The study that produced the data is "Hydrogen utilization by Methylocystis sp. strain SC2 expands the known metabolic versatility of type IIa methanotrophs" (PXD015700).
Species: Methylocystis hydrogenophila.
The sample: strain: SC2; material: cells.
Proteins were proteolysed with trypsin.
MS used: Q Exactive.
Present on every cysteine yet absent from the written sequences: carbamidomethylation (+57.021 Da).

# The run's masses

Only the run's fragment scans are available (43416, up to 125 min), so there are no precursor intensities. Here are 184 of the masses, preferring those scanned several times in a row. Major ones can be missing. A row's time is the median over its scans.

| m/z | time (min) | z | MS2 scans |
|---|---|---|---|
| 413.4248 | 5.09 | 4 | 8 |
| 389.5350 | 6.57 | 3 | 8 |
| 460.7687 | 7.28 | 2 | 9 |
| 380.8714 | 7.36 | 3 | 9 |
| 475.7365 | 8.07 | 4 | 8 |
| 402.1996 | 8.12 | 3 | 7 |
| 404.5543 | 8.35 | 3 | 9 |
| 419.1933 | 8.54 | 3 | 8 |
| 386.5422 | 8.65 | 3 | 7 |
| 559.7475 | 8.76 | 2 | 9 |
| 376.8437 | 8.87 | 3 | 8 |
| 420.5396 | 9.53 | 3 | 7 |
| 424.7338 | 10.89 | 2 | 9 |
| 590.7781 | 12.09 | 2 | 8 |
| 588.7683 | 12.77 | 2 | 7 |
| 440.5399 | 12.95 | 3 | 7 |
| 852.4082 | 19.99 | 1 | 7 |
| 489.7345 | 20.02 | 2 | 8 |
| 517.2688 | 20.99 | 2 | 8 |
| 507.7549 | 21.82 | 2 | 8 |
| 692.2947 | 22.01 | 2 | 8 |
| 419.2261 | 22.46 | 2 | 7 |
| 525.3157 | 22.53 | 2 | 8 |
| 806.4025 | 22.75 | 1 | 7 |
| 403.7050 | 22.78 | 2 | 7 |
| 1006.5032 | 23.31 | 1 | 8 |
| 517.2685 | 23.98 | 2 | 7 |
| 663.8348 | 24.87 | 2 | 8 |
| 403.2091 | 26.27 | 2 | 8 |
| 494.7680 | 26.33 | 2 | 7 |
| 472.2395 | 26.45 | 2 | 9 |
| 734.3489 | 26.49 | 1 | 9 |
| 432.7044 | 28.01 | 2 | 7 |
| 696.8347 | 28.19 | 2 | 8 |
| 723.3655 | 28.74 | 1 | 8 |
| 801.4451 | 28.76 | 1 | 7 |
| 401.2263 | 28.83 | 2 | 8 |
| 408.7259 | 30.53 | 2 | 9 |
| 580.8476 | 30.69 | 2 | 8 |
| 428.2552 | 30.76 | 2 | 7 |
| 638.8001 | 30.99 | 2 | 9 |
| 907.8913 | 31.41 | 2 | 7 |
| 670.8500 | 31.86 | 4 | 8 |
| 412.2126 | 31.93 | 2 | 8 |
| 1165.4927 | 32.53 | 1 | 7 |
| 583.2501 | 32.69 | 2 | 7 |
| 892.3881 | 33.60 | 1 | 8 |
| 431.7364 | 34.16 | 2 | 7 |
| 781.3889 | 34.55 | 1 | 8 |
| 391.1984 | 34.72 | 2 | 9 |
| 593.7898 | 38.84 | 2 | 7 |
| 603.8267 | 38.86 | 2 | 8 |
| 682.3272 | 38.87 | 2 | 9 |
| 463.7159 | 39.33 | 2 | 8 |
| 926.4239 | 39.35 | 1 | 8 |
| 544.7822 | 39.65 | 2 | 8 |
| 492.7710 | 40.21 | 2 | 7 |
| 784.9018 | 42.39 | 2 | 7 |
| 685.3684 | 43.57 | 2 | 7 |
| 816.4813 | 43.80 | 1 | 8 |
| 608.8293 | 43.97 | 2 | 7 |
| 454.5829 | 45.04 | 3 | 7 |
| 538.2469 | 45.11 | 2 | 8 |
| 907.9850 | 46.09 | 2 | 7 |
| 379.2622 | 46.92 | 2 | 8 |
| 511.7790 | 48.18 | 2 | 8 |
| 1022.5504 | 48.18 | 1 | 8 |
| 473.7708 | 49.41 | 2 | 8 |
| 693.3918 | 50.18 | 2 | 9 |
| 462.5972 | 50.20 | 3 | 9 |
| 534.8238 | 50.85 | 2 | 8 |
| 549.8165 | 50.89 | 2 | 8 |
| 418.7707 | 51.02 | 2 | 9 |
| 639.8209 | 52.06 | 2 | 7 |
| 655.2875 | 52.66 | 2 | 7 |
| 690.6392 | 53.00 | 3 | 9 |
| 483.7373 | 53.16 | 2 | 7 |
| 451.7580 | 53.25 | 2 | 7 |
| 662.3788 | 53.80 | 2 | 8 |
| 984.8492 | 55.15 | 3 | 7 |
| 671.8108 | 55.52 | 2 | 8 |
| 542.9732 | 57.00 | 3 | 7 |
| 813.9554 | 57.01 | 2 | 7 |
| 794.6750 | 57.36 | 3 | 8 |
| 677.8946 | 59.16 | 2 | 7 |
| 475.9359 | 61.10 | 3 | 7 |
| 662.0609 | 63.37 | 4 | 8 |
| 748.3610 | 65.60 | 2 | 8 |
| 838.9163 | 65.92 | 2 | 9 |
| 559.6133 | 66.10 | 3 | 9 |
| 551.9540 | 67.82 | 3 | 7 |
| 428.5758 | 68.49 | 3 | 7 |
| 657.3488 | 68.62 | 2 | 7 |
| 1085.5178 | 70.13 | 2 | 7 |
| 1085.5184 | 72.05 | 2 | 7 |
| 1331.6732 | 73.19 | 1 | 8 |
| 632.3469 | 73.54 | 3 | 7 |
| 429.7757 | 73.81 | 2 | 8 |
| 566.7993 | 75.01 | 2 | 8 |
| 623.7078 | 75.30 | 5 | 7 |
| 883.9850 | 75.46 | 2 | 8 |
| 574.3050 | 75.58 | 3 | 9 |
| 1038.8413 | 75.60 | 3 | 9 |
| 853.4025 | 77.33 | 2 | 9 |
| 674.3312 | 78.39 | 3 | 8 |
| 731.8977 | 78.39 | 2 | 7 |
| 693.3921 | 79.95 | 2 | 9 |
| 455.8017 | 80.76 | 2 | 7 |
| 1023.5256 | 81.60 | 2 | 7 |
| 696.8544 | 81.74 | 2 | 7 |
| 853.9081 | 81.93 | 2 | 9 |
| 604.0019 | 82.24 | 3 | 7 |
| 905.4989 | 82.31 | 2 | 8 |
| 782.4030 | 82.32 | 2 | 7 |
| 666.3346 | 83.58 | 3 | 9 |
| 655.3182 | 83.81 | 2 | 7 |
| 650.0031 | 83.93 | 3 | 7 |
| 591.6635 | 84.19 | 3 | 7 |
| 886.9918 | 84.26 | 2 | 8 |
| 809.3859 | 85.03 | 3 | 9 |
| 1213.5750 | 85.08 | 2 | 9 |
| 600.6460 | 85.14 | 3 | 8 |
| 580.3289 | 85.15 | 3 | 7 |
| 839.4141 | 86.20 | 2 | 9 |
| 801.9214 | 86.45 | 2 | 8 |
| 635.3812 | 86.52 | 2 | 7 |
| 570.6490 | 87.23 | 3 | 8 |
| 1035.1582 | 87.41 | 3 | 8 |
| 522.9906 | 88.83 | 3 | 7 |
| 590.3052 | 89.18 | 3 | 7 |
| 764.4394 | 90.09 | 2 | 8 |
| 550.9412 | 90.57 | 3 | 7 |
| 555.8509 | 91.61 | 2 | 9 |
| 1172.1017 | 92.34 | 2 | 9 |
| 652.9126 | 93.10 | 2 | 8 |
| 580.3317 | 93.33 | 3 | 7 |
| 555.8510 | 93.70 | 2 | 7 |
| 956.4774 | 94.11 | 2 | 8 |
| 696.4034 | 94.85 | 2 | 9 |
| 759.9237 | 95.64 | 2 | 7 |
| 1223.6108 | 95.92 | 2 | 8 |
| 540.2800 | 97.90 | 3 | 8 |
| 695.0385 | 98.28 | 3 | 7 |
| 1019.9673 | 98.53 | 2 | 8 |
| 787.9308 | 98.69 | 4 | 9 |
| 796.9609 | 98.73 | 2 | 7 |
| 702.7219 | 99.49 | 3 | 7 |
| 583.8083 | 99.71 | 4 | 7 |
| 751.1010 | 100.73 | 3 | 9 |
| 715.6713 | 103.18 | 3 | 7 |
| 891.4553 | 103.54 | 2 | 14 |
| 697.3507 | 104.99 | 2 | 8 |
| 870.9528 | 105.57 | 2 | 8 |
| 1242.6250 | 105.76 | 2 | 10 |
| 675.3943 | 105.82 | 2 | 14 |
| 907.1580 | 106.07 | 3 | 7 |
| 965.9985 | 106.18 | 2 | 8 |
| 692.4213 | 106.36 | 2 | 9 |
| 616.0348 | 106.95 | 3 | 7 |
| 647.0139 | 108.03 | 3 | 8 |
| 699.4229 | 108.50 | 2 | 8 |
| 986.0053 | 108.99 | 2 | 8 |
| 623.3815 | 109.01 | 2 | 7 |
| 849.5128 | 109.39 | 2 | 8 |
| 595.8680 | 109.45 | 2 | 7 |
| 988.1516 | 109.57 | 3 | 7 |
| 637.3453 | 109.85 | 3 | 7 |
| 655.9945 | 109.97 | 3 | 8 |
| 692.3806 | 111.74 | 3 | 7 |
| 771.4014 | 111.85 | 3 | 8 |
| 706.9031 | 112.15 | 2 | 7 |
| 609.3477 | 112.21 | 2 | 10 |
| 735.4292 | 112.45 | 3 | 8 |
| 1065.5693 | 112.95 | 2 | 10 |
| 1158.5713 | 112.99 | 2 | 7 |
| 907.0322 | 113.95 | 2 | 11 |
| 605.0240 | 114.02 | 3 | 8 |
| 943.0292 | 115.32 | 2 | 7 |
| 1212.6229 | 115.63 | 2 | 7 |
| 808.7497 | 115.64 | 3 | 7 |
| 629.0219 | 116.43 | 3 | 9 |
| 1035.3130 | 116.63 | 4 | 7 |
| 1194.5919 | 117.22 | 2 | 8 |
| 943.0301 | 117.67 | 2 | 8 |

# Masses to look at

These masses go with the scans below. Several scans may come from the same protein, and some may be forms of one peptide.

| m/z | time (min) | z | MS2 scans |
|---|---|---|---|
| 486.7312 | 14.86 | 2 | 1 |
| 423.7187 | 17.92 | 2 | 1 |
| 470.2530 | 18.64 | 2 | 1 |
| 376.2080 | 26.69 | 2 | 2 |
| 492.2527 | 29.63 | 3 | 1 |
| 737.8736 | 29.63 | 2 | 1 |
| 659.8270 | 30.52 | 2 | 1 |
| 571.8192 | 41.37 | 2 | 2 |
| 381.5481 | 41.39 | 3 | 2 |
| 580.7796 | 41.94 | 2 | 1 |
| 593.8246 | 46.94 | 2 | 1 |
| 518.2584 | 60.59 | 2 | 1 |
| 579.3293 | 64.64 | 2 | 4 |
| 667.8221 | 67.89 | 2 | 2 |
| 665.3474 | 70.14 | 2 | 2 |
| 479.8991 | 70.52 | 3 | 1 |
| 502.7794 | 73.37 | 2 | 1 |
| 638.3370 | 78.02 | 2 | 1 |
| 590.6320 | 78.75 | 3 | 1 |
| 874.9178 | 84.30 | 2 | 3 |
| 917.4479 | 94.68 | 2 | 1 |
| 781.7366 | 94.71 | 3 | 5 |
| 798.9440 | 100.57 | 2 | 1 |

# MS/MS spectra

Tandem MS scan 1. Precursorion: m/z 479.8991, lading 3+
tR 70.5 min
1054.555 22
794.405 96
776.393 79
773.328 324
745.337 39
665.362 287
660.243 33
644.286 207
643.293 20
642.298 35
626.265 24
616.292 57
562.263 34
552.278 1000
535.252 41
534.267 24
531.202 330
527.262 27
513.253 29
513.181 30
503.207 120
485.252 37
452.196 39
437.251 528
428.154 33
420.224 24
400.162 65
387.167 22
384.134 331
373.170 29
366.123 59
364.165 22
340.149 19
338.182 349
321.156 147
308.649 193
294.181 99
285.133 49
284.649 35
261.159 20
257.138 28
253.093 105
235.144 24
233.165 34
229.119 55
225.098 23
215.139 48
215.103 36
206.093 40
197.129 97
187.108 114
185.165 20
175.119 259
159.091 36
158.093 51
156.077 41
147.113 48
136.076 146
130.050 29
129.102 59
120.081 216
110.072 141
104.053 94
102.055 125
Match: none found

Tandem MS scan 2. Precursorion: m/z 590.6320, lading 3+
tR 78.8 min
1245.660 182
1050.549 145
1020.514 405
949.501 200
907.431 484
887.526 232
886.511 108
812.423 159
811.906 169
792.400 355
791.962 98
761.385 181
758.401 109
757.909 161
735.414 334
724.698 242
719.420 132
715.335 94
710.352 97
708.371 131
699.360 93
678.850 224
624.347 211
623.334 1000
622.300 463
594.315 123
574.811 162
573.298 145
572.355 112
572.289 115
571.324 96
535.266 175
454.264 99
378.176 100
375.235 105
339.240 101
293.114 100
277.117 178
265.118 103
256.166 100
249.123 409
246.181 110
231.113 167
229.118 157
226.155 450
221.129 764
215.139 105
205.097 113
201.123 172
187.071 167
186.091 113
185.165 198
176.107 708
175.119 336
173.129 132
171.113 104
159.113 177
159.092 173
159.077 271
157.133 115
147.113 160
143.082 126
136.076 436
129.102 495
Match: FTFEPKIDGLSCSLR (99%)
From: DNA ligase (ligA, A0ABX6EJU9, Methylocystis rosea)
Marked peaks: 175.119: y1, 375.235: y3, 535.266: y4, 622.300: y5, 792.400: y7, 907.431: y8, 1020.514: y9, 1245.660: y11, 623.334: y11²⁺, 761.385: y13²⁺, 811.906: y14²⁺, 249.123: b2, 678.850: y12-H2O²⁺, 231.113: b2-H2O, 221.129: a2, 171.113: GL internal, 173.129: LS-CO internal, 201.123: LS internal, 226.155: PK internal, 229.118: ID internal, 277.117: FE internal, 339.240: PKI internal, 454.264: PKID internal

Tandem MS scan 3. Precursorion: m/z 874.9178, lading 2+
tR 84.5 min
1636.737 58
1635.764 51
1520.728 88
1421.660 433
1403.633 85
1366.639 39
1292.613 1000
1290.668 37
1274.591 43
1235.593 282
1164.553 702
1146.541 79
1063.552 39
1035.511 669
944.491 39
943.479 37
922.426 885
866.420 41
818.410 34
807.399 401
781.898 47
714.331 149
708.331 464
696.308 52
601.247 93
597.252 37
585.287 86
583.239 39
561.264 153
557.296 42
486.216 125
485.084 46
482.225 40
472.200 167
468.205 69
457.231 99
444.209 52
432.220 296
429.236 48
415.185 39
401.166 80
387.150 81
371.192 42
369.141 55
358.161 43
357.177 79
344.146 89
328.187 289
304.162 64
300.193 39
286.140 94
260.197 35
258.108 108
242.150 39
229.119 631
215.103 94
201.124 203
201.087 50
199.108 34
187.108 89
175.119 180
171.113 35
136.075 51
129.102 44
Match: IEAGLDHAFSFEQER (60%); or VEEHESRPRFFCR (5%); or something unlisted (35%)
From: Double-strand break repair protein AddB (addB, A0ABX6EG07, Methylocystis rosea), if the peptide is right
Marked peaks, assuming the first: 175.119: y1, 304.162: y2, 432.220: y3, 561.264: y4, 708.331: y5, 371.192: b4, 807.399: b8, 714.331: b13-H2O²⁺

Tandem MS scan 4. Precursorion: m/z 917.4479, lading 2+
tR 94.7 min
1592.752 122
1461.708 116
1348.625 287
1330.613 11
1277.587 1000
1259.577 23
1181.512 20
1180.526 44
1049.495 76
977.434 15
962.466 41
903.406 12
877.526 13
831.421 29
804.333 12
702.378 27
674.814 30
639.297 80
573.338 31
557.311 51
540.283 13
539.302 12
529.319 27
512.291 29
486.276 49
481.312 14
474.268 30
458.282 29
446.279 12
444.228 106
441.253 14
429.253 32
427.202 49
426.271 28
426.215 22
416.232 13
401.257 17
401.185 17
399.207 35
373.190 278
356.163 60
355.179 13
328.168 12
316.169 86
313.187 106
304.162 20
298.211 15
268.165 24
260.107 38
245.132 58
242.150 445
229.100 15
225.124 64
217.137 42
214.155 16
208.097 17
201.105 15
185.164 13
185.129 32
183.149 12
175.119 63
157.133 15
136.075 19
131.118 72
Match: LQMLAPMSMEEVVAER (99%)
From: Uncharacterized protein (EHO51_01775, A0A3G8MCC2, Methylocystis rosea)
Marked peaks: 175.119: y1, 304.162: y2, 474.268: y4, 573.338: y5, 702.378: y6, 831.421: y7, 962.466: y8, 1049.495: y9, 1180.526: y10, 1277.587: y11, 639.297: y11²⁺, 1348.625: y12, 674.814: y12²⁺, 1461.708: y13, 1592.752: y14, 242.150: b2, 373.190: b3, 486.276: b4, 557.311: b5, 1259.577: y11-H2O, 1330.613: y12-H2O, 225.124: b2-NH3, 355.179: b3-H2O, 356.163: b3-NH3, 539.302: b5-H2O, 540.283: b5-NH3, 214.155: a2, 458.282: a4, 529.319: a5, 157.133: LA-CO internal, 185.129: LA internal, 201.105: PM-CO internal, 217.137: ML-CO internal, 229.100: PM internal, 245.132: ML internal, 260.107: QM internal, 316.169: MLA internal, 444.228: QMLA internal

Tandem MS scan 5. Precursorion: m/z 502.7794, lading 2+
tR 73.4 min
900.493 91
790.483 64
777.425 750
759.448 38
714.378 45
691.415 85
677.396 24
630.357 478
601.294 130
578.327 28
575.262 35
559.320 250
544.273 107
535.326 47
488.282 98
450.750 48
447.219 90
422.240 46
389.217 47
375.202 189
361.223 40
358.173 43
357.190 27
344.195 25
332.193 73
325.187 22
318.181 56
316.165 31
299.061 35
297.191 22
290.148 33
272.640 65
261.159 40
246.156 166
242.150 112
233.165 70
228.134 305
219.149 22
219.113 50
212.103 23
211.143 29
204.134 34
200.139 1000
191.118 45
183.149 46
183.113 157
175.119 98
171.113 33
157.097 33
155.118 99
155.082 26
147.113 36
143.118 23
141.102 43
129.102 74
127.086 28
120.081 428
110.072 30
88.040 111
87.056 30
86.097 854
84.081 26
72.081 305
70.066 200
Match: NLFAAIEAR (99%)
From: DNA ligase (ligA, A0ABX6EJU9, Methylocystis rosea)
Marked peaks: 175.119: y1, 246.156: y2, 488.282: y4, 559.320: y5, 777.425: y7, 389.217: y7²⁺, 228.134: b2, 375.202: b3, 630.357: b6, 357.190: b3-H2O, 358.173: b3-NH3, 87.056: a1, 200.139: a2, 191.118: FA-CO internal, 219.113: FA internal, 233.165: LF-CO internal, 261.159: LF internal, 290.148: FAA internal, 86.097: imm. L/I, 120.081: imm. F

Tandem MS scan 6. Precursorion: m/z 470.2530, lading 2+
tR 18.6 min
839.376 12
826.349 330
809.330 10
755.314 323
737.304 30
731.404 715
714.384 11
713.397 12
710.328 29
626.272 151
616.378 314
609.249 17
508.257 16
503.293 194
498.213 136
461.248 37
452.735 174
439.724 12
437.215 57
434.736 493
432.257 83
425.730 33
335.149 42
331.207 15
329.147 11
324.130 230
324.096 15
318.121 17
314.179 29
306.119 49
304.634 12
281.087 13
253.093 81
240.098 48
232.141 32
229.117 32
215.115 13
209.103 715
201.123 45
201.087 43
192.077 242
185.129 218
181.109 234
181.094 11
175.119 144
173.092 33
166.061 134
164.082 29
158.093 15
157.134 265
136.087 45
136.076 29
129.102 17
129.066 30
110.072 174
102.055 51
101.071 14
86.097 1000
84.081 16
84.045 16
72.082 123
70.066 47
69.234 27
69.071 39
Match: AHDLATVGR (99%)
From: Uncharacterized protein (EHO51_01775, A0A3G8MCC2, Methylocystis rosea)
Marked peaks: 175.119: y1, 232.141: y2, 331.207: y3, 432.257: y4, 503.293: y5, 616.378: y6, 731.404: y7, 434.736: y8²⁺, 209.103: b2, 324.130: b3, 437.215: b4, 508.257: b5, 158.093: y1-NH3, 215.115: y2-NH3, 314.179: y3-NH3, 713.397: y7-H2O, 714.384: y7-NH3, 425.730: y8-H2O²⁺, 306.119: b3-H2O, 181.109: a2, 461.248: parent-H2O²⁺, 173.092: AT internal, 201.123: TV internal, 229.117: DL internal, 253.093: HD internal, 72.082: imm. V, 86.097: imm. L/I, 110.072: imm. H
Probable co-eluting peptide: IAEQYCR (2+, m/z 470.22): 185.129: b2, 335.149: y2, 498.213: y3, 626.272: y4, 755.314: y5, 826.349: y6

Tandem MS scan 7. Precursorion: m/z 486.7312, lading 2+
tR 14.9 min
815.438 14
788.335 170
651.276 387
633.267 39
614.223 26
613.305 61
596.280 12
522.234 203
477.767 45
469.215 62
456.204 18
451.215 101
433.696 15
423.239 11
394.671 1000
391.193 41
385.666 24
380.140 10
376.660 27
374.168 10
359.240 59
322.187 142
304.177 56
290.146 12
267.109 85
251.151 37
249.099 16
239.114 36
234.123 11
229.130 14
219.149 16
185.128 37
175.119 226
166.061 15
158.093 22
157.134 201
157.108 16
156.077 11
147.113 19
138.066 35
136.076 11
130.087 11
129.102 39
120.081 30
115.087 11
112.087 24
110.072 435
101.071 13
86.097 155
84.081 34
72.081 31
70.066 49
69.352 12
Match: ALHEMTDR (99%)
From: Uncharacterized protein (EHO51_01775, A0A3G8MCC2, Methylocystis rosea)
Marked peaks: 175.119: y1, 290.146: y2, 391.193: y3, 522.234: y4, 651.276: y5, 788.335: y6, 394.671: y6²⁺, 451.215: y7²⁺, 185.128: b2, 322.187: b3, 157.108: y1-H2O, 158.093: y1-NH3, 374.168: y3-NH3, 633.267: y5-H2O, 385.666: y6-H2O²⁺, 304.177: b3-H2O, 157.134: a2, 239.114: HE-CO internal, 249.099: HE-H2O internal, 251.151: LH internal, 267.109: HE internal, 86.097: imm. L/I, 110.072: imm. H, 112.087: imm. R-NH3

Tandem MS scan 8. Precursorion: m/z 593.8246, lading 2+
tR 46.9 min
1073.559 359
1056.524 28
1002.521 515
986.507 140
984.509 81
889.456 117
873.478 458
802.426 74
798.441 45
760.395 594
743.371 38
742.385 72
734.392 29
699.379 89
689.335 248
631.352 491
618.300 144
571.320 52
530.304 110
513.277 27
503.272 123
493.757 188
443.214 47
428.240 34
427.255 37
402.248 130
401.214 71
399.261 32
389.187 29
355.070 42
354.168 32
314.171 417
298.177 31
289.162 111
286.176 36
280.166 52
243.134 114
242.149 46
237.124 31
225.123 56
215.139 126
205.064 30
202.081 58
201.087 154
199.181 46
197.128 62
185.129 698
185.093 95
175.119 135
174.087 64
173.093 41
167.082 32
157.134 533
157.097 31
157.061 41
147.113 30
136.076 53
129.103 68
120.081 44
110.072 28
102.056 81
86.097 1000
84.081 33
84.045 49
Match: no peptide assigned

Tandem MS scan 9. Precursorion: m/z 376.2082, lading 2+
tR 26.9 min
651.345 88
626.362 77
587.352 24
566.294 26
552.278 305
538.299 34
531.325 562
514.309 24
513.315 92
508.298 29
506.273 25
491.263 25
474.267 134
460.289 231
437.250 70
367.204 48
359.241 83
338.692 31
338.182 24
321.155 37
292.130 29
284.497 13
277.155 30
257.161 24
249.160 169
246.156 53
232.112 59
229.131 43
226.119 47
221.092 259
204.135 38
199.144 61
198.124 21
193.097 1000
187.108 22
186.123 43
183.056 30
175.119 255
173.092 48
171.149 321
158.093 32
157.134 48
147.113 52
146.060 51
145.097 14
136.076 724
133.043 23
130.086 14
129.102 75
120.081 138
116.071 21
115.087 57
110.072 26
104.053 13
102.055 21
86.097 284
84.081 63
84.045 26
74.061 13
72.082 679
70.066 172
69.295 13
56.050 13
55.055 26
Match: GYATLAR (80%); or something unlisted (20%)
From: Ancillary SecYEG translocon subunit/Cell division coordinator CpoB TPR domain-containing protein (EHO51_08155, A0A3G8M4Q7, Methylocystis rosea), if the peptide is right
Marked peaks: 175.119: y1, 246.156: y2, 359.241: y3, 460.289: y4, 531.325: y5, 221.092: b2, 292.130: b3, 158.093: y1-NH3, 229.131: y2-NH3, 513.315: y5-H2O, 257.161: y5-H2O²⁺, 338.692: y6-H2O²⁺, 193.097: a2, 367.204: parent-H2O²⁺, 145.097: AT-CO internal, 173.092: AT internal, 74.061: imm. T, 86.097: imm. L/I, 136.076: imm. Y

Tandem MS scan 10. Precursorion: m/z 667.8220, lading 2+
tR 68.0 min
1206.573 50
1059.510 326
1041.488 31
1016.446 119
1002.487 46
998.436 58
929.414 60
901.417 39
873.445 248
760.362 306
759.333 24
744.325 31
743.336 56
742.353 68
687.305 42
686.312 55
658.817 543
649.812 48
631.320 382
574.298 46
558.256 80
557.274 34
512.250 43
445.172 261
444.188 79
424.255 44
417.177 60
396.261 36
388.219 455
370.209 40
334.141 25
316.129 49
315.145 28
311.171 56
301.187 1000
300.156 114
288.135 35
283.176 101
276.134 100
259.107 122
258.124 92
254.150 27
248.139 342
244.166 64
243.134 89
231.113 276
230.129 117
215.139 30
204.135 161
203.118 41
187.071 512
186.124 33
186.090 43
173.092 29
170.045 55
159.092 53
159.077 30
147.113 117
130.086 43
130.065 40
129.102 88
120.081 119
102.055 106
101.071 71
Match: QFGELEGWSPGK (99%)
From: Uncharacterized protein (LMG27198_26190, A0A9W6GV45, Methylocystis echinoides)
Marked peaks: 147.113: y1, 204.135: y2, 301.187: y3, 388.219: y4, 574.298: y5, 631.320: y6, 760.362: y7, 873.445: y8, 1002.487: y9, 1059.510: y10, 1206.573: y11, 276.134: b2, 129.102: y1-H2O, 130.086: y1-NH3, 186.124: y2-H2O, 283.176: y3-H2O, 370.209: y4-H2O, 742.353: y7-H2O, 258.124: b2-H2O, 259.107: b2-NH3, 315.145: b3-H2O, 316.129: b3-NH3, 444.188: b4-H2O, 445.172: b4-NH3, 557.274: b5-H2O, 558.256: b5-NH3, 686.312: b6-H2O, 687.305: b6-NH3, 743.336: b7-H2O, 744.325: b7-NH3, 929.414: b8-H2O, 1016.446: b9-H2O, 101.071: a1, 248.139: a2, 658.817: parent-H2O²⁺, 159.077: GE-CO internal, 187.071: GE internal, 215.139: EL-CO internal, 243.134: EL internal, 300.156: GEL internal, 334.141: FGE internal, 102.055: imm. E, 120.081: imm. F, 159.092: imm. W

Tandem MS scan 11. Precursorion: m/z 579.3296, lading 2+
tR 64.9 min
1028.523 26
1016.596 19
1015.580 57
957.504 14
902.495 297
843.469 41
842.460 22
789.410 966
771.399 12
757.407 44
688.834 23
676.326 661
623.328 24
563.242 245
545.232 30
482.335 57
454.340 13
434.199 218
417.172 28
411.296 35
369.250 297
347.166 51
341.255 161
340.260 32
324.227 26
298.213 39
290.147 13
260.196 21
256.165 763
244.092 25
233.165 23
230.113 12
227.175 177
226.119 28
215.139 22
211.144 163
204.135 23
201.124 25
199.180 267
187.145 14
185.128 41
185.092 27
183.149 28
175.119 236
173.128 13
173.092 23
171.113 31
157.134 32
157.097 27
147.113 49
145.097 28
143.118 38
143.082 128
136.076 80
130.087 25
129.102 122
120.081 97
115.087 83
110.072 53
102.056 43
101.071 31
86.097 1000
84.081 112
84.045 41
Match: AALIILESGDR (99%)
From: Ancillary SecYEG translocon subunit/Cell division coordinator CpoB TPR domain-containing protein (EHO51_08155, A0A3G8M4Q7, Methylocystis rosea)
Marked peaks: 175.119: y1, 290.147: y2, 347.166: y3, 434.199: y4, 563.242: y5, 676.326: y6, 789.410: y7, 902.495: y8, 1015.580: y9, 143.082: b2, 256.165: b3, 369.250: b4, 482.335: b5, 417.172: y4-NH3, 545.232: y5-H2O, 771.399: y7-H2O, 115.087: a2, 341.255: a4, 454.340: a5, 157.134: AL-CO internal, 185.128: AL internal, 199.180: LI-CO internal, 227.175: LI internal, 298.213: ALI internal, 340.260: LII internal, 411.296: ALII internal, 84.045: imm. E-H2O, 86.097: imm. L/I, 102.056: imm. E

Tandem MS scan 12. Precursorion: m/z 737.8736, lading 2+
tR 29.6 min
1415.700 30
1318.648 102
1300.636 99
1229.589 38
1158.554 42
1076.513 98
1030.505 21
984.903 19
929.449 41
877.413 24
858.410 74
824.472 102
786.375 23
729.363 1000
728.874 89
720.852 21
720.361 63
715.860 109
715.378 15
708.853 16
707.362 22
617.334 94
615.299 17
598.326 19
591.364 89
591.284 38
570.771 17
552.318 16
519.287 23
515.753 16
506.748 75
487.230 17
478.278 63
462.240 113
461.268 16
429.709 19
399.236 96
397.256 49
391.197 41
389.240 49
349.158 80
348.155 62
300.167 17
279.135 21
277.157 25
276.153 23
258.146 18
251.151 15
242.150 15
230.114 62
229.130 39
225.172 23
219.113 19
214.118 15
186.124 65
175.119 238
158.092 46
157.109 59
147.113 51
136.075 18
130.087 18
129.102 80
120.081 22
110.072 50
Match: RLEQAMEATQAAR (99%)
From: Uncharacterized protein (EHO51_01775, A0A3G8MCC2, Methylocystis rosea)
Marked peaks: 175.119: y1, 617.334: y6, 877.413: y8, 1076.513: y10, 1318.648: y12, 399.236: b3, 598.326: b5, 729.363: b6, 858.410: b7, 429.709: b7²⁺, 929.449: b8, 1030.505: b9, 515.753: b9²⁺, 1158.554: b10, 1229.589: b11, 615.299: b11²⁺, 1300.636: b12, 157.109: y1-H2O, 158.092: y1-NH3, 229.130: y2-NH3, 300.167: y3-NH3, 506.748: b9-H2O²⁺, 570.771: b10-H2O²⁺, 728.874: parent-H2O²⁺, 230.114: TQ internal

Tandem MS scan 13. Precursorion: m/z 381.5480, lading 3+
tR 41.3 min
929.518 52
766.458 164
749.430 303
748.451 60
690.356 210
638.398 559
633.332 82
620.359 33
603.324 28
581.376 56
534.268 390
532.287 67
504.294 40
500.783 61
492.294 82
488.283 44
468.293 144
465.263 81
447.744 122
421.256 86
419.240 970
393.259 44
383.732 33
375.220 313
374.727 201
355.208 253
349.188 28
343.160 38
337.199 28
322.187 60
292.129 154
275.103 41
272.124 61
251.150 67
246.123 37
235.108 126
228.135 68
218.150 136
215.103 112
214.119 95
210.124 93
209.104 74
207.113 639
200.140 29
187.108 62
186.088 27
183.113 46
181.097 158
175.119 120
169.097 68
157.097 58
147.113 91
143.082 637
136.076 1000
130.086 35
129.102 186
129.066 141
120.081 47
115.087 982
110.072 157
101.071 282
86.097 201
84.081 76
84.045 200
Match: AAAYQGLLHAK (99%)
From: Ancillary SecYEG translocon subunit/Cell division coordinator CpoB TPR domain-containing protein (EHO51_08155, A0A3G8M4Q7, Methylocystis rosea)
Marked peaks: 147.113: y1, 218.150: y2, 355.208: y3, 468.293: y4, 581.376: y5, 638.398: y6, 766.458: y7, 383.732: y7²⁺, 929.518: y8, 465.263: y8²⁺, 500.783: y9²⁺, 143.082: b2, 214.119: b3, 129.102: y1-H2O, 130.086: y1-NH3, 200.140: y2-H2O, 337.199: y3-H2O, 749.430: y7-NH3, 375.220: y7-NH3²⁺, 115.087: a2, 186.088: QG internal, 207.113: AY-CO internal, 209.104: HA internal, 235.108: AY internal, 251.150: LH internal, 292.129: YQ internal, 421.256: GLLH internal, 84.045: imm. Q-NH3, 84.081: imm. K-NH3, 86.097: imm. L/I, 101.071: imm. Q, 110.072: imm. H, 136.076: imm. Y
Probable co-eluting peptide: AGVDPFR (2+, m/z 381.20): 129.066: b2, 175.119: y1, 228.135: b3, 322.187: y2, 343.160: b4, 419.240: y3, 534.268: y4, 633.332: y5, 690.356: y6

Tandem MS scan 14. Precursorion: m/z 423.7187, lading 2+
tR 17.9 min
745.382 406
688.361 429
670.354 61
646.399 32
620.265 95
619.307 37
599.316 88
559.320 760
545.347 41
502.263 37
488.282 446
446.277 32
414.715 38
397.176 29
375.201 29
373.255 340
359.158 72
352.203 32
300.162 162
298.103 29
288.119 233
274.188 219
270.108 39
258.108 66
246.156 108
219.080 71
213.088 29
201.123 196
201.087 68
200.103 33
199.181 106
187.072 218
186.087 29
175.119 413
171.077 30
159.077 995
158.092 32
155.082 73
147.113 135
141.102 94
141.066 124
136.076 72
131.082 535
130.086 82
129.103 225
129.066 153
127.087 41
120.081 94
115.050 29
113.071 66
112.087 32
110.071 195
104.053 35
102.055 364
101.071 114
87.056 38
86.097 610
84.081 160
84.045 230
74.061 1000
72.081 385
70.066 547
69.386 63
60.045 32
Match: TGEADVVR (99%)
From: DNA ligase (ligA, A0ABX6EJU9, Methylocystis rosea)
Marked peaks: 175.119: y1, 274.188: y2, 373.255: y3, 488.282: y4, 559.320: y5, 688.361: y6, 745.382: y7, 159.077: b2, 288.119: b3, 359.158: b4, 158.092: y1-NH3, 670.354: y6-H2O, 141.066: b2-H2O, 270.108: b3-H2O, 74.061: a1, 131.082: a2, 414.715: parent-H2O²⁺, 187.072: GE internal, 201.087: EA internal, 258.108: GEA internal, 72.081: imm. V, 84.045: imm. E-H2O, 102.055: imm. E, 112.087: imm. R-NH3

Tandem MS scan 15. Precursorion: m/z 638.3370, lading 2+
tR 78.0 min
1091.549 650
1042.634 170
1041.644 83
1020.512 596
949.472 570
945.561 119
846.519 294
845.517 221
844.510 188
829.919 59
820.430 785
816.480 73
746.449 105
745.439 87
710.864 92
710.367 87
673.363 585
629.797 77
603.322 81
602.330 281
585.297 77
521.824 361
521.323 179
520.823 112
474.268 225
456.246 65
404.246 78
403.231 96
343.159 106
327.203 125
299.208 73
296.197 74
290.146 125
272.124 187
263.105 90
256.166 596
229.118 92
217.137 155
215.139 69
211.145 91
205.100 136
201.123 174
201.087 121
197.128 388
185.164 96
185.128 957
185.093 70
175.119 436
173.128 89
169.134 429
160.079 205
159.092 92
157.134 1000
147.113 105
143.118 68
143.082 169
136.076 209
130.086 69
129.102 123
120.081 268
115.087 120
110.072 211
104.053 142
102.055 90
Match: ALAAEFAQALDR (99%)
From: Double-strand break repair protein AddB (addB, A0ABX6EG07, Methylocystis rosea)
Marked peaks: 175.119: y1, 290.146: y2, 403.231: y3, 474.268: y4, 602.330: y5, 673.363: y6, 820.430: y7, 949.472: y8, 1020.512: y9, 1091.549: y10, 185.128: b2, 256.166: b3, 327.203: b4, 456.246: b5, 157.134: a2, 299.208: a4, 115.087: AA-CO internal, 143.082: AA internal, 201.087: AE internal, 201.123: LD-CO internal, 229.118: LD internal, 272.124: AAE internal, 102.055: imm. E, 120.081: imm. F

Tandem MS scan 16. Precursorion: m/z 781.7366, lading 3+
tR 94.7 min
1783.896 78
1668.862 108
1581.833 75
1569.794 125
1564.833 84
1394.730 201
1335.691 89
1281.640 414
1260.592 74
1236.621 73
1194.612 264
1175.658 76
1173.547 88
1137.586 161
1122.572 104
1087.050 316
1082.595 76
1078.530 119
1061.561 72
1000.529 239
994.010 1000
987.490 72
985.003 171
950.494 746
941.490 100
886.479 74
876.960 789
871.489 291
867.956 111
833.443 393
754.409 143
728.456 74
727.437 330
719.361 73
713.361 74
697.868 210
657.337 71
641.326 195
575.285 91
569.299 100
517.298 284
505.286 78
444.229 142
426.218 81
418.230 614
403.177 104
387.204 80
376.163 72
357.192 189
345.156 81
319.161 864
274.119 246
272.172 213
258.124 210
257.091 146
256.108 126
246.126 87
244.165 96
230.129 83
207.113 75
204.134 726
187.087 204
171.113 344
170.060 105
Match: no peptide assigned

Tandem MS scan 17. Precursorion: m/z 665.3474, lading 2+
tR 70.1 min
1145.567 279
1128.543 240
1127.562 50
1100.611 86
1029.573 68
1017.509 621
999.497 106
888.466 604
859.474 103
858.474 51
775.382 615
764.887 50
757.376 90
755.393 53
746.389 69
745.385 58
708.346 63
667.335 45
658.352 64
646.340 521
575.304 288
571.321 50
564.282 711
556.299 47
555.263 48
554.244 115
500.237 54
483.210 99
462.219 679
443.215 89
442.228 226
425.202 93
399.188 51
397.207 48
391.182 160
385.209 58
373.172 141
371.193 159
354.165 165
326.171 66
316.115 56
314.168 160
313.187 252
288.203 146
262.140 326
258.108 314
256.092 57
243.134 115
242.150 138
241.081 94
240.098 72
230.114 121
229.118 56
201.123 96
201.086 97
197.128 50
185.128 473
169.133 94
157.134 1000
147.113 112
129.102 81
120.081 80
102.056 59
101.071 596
Match: unknown

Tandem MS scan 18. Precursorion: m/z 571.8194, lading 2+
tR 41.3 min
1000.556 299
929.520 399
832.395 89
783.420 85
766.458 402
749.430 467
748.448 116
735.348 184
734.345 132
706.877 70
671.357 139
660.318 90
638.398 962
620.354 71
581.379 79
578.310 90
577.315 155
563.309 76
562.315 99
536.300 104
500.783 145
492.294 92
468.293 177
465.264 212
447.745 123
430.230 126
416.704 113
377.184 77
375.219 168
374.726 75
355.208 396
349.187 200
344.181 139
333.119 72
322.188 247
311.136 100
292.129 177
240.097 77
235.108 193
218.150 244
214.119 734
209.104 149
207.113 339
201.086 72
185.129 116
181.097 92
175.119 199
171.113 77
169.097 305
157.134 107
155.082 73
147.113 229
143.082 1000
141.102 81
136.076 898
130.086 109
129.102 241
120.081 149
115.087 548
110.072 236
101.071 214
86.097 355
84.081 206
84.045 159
The same neutral mass as scan 13, in a different charge state and at about the same time. Recurring here: scan 13's y3, y4, y5, y6, y7, y8, y8²⁺ and y9²⁺.
Match: AAAYQGLLHAK (99%)
From: Ancillary SecYEG translocon subunit/Cell division coordinator CpoB TPR domain-containing protein (EHO51_08155, A0A3G8M4Q7, Methylocystis rosea)
Marked peaks: 147.113: y1, 218.150: y2, 355.208: y3, 468.293: y4, 581.379: y5, 638.398: y6, 766.458: y7, 929.520: y8, 465.264: y8²⁺, 1000.556: y9, 500.783: y9²⁺, 536.300: y10²⁺, 143.082: b2, 214.119: b3, 377.184: b4, 129.102: y1-H2O, 130.086: y1-NH3, 749.430: y7-NH3, 375.219: y7-NH3²⁺, 115.087: a2, 349.187: a4, 563.309: parent-NH3²⁺, 171.113: GL internal, 207.113: AY-CO internal, 209.104: HA internal, 235.108: AY internal, 292.129: YQ internal, 322.188: LHA internal, 84.045: imm. Q-NH3, 84.081: imm. K-NH3, 86.097: imm. L/I, 101.071: imm. Q, 110.072: imm. H, 136.076: imm. Y

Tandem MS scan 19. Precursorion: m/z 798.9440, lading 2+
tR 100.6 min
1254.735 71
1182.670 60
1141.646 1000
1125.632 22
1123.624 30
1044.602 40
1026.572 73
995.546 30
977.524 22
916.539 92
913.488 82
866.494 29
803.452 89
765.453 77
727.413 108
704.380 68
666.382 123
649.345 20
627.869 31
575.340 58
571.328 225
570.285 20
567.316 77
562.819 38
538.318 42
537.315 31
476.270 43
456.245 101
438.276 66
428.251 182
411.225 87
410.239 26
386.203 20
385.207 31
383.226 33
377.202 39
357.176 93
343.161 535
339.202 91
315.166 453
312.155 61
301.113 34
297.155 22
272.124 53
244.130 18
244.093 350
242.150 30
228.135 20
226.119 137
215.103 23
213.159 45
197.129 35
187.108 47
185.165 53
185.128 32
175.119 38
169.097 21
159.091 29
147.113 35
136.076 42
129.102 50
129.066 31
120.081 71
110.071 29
Match: AGDVIPQIVEVVTEK (99%)
From: DNA ligase (ligA, A0ABX6EJU9, Methylocystis rosea)
Marked peaks: 147.113: y1, 377.202: y3, 476.270: y4, 575.340: y5, 704.380: y6, 803.452: y7, 916.539: y8, 1044.602: y9, 1141.646: y10, 571.328: y10²⁺, 1254.735: y11, 627.869: y11²⁺, 129.066: b2, 244.093: b3, 343.161: b4, 456.245: b5, 129.102: y1-H2O, 562.819: y10-NH3²⁺, 315.166: a4, 428.251: a5, 185.165: VI-CO internal, 187.108: DV-CO internal, 213.159: VI internal, 215.103: DV internal, 226.119: PQ internal, 242.150: QI internal, 272.124: GDV internal, 339.202: IPQ internal, 385.207: GDVI internal, 567.316: PQIVE internal, 666.382: PQIVEV internal

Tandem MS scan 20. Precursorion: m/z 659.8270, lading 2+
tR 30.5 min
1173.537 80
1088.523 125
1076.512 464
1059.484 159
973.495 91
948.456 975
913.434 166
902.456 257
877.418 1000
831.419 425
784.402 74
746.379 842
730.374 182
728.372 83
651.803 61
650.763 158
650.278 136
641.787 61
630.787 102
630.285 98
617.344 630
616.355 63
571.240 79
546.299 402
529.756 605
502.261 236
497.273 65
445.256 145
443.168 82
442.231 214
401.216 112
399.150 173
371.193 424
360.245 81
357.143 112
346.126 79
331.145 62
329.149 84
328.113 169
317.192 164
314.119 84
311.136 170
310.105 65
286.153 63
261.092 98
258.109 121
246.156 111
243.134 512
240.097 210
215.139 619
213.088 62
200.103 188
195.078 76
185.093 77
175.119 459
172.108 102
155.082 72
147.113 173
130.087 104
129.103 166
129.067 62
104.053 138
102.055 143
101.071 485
Relative to scan 12, this peptide measures about 156.09 Da lighter. Recurring here: scan 12's y1, y8 and y10. Shifted by that mass: scan 12's b5 to 442.231 (b4 here).
Match: LEQAMEATQAAR (99%)
From: Uncharacterized protein (EHO51_01775, A0A3G8MCC2, Methylocystis rosea)
Marked peaks: 175.119: y1, 246.156: y2, 317.192: y3, 445.256: y4, 546.299: y5, 746.379: y7, 877.418: y8, 948.456: y9, 1076.512: y10, 243.134: b2, 371.193: b3, 442.231: b4, 728.372: y7-H2O, 1059.484: y10-NH3, 529.756: y10-H2O²⁺, 215.139: a2, 172.108: QA-CO internal, 200.103: QA internal, 240.097: EQ-H2O internal, 258.109: EQ internal, 261.092: ME internal, 331.145: QAM internal, 101.071: imm. Q, 102.055: imm. E, 104.053: imm. M

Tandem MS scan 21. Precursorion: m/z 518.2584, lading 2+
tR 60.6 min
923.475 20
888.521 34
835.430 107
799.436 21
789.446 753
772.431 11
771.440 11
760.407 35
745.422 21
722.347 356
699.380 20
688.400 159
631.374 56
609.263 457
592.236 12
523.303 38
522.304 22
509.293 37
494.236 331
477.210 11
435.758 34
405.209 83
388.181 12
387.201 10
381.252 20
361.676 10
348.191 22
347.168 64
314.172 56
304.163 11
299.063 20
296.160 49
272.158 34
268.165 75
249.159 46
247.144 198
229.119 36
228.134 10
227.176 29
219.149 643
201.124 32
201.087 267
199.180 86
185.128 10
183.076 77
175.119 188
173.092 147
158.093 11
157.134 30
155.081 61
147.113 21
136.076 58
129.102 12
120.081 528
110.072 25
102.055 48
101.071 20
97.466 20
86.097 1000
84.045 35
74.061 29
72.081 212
Match: EAIIDFGDR (99%)
From: Uncharacterized protein (EHO51_01775, A0A3G8MCC2, Methylocystis rosea)
Marked peaks: 175.119: y1, 347.168: y3, 494.236: y4, 609.263: y5, 722.347: y6, 361.676: y6²⁺, 835.430: y7, 201.087: b2, 314.172: b3, 158.093: y1-NH3, 477.210: y4-NH3, 592.236: y5-NH3, 183.076: b2-H2O, 296.160: b3-H2O, 102.055: a1, 173.092: a2, 157.134: AI-CO internal, 185.128: AI internal, 199.180: II-CO internal, 201.124: ID-CO internal, 227.176: II internal, 229.119: ID internal, 84.045: imm. E-H2O, 86.097: imm. L/I, 120.081: imm. F
Probable co-eluting peptide: FVTGLITER (2+, m/z 518.29): 247.144: b2, 304.163: y2, 348.191: b3, 405.209: y3, 631.374: y5, 688.400: y6, 789.446: y7

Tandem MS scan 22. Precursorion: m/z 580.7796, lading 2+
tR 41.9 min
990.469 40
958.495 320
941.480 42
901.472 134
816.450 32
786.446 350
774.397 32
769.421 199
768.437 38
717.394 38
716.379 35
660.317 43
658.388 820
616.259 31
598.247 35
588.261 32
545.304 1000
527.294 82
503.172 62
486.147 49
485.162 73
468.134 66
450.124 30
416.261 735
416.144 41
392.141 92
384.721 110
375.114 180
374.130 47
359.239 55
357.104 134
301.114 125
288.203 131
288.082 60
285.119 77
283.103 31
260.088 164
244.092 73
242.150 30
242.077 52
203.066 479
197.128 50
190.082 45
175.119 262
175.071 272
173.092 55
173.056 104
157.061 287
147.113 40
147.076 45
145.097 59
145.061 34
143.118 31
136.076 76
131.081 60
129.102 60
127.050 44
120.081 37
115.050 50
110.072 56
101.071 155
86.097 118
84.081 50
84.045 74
Match: SDGDQLEGALR (99%)
From: Uncharacterized protein (EHO51_01775, A0A3G8MCC2, Methylocystis rosea)
Marked peaks: 175.119: y1, 288.203: y2, 359.239: y3, 416.261: y4, 545.304: y5, 658.388: y6, 786.446: y7, 901.472: y8, 958.495: y9, 203.066: b2, 260.088: b3, 375.114: b4, 503.172: b5, 616.259: b6, 527.294: y5-H2O, 768.437: y7-H2O, 769.421: y7-NH3, 384.721: y7-H2O²⁺, 242.077: b3-H2O, 357.104: b4-H2O, 485.162: b5-H2O, 486.147: b5-NH3, 598.247: b6-H2O, 175.071: a2, 588.261: a6, 145.061: DG-CO internal, 173.056: DG internal, 242.150: QL internal, 244.092: DQ internal, 288.082: DGD internal, 301.114: GDQ internal, 416.144: DGDQ internal, 84.045: imm. E-H2O, 86.097: imm. L/I, 101.071: imm. Q

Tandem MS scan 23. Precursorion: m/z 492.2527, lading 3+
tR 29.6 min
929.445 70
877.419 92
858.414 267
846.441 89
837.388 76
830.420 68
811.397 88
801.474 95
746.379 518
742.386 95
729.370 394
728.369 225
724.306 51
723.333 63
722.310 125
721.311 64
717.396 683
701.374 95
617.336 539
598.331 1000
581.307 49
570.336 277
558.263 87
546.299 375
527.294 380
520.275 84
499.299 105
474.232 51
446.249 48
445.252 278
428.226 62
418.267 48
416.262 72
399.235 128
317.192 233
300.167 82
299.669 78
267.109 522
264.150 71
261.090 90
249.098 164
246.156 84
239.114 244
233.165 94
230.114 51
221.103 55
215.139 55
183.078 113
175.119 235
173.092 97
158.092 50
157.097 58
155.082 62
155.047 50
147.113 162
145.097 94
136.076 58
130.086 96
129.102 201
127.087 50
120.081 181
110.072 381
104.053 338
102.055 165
The same neutral mass as scan 12, in a different charge state and at about the same time. The peaks in common include scan 12's b3, b5, b6, b7, b8, y1, y6 and y8.
Match: RLEQAMEATQAAR (99%)
From: Uncharacterized protein (EHO51_01775, A0A3G8MCC2, Methylocystis rosea)
Marked peaks: 175.119: y1, 246.156: y2, 317.192: y3, 445.252: y4, 546.299: y5, 617.336: y6, 746.379: y7, 877.419: y8, 399.235: b3, 527.294: b4, 264.150: b4²⁺, 598.331: b5, 299.669: b5²⁺, 729.370: b6, 858.414: b7, 929.445: b8, 158.092: y1-NH3, 300.167: y3-NH3, 428.226: y4-NH3, 728.369: y7-H2O, 127.087: b2-NH3²⁺, 581.307: b5-NH3, 499.299: a4, 570.336: a5, 701.374: a6, 830.420: a7, 145.097: AT-CO internal, 155.082: AT-H2O internal, 173.092: AT internal, 230.114: TQ internal, 261.090: ME internal, 102.055: imm. E, 104.053: imm. M

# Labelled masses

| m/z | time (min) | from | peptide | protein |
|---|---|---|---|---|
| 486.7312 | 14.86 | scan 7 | ALHEMTDR | Uncharacterized protein (A0A3G8MCC2) |
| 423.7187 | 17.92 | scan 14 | TGEADVVR | ligA |
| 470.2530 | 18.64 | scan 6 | AHDLATVGR | Uncharacterized protein (A0A3G8MCC2) |
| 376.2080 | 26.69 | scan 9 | GYATLAR (uncertain) | Ancillary SecYEG translocon subunit/Cell division coordinator CpoB TPR domain-containing protein (A0A3G8M4Q7), if the peptide is right |
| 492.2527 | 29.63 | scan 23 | RLEQAMEATQAAR | Uncharacterized protein (A0A3G8MCC2) |
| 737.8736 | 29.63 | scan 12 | RLEQAMEATQAAR | Uncharacterized protein (A0A3G8MCC2) |
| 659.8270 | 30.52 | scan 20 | LEQAMEATQAAR | Uncharacterized protein (A0A3G8MCC2) |
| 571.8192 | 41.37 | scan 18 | AAAYQGLLHAK | Ancillary SecYEG translocon subunit/Cell division coordinator CpoB TPR domain-containing protein (A0A3G8M4Q7) |
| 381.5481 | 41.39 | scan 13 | AAAYQGLLHAK | Ancillary SecYEG translocon subunit/Cell division coordinator CpoB TPR domain-containing protein (A0A3G8M4Q7) |
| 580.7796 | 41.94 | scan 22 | SDGDQLEGALR | Uncharacterized protein (A0A3G8MCC2) |
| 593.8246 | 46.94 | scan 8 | unassigned | - |
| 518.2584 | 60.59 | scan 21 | EAIIDFGDR | Uncharacterized protein (A0A3G8MCC2) |
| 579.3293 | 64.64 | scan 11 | AALIILESGDR | Ancillary SecYEG translocon subunit/Cell division coordinator CpoB TPR domain-containing protein (A0A3G8M4Q7) |
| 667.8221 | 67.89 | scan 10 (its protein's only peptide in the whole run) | QFGELEGWSPGK | Uncharacterized protein (A0A9W6GV45) (rests on one peptide) |
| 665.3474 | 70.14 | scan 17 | unassigned | - |
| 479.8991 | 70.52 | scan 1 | unassigned | - |
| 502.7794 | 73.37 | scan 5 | NLFAAIEAR | ligA |
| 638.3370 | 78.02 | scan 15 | ALAAEFAQALDR | addB |
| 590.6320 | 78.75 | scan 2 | FTFEPKIDGLSCSLR | ligA |
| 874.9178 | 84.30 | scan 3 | IEAGLDHAFSFEQER (uncertain) | addB, if the peptide is right |
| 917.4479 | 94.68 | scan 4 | LQMLAPMSMEEVVAER | Uncharacterized protein (A0A3G8MCC2) |
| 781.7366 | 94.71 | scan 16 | unassigned | - |
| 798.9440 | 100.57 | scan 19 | AGDVIPQIVEVVTEK | ligA |

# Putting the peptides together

- Scans 2, 5, 14 and 19: 4 peptides of DNA ligase (ligA, A0ABX6EJU9, Methylocystis rosea). These scans cover residues 127-141, 395-409, 438-445 and 522-530 of its 704 residues.
- Scans 4, 6, 7, 12, 20, 21, 22 and 23: 7 peptides of Uncharacterized protein (EHO51_01775, A0A3G8MCC2, Methylocystis rosea). These scans cover residues 33-48, 61-82, 128-135, 247-257 and 321-329 of its 342 residues.
- Scans 11, 13 and 18: 2 peptides of Ancillary SecYEG translocon subunit/Cell division coordinator CpoB TPR domain-containing protein (EHO51_08155, A0A3G8M4Q7, Methylocystis rosea). These scans cover residues 133-143 and 202-212 of its 261 residues. Scan 9 may belong here too.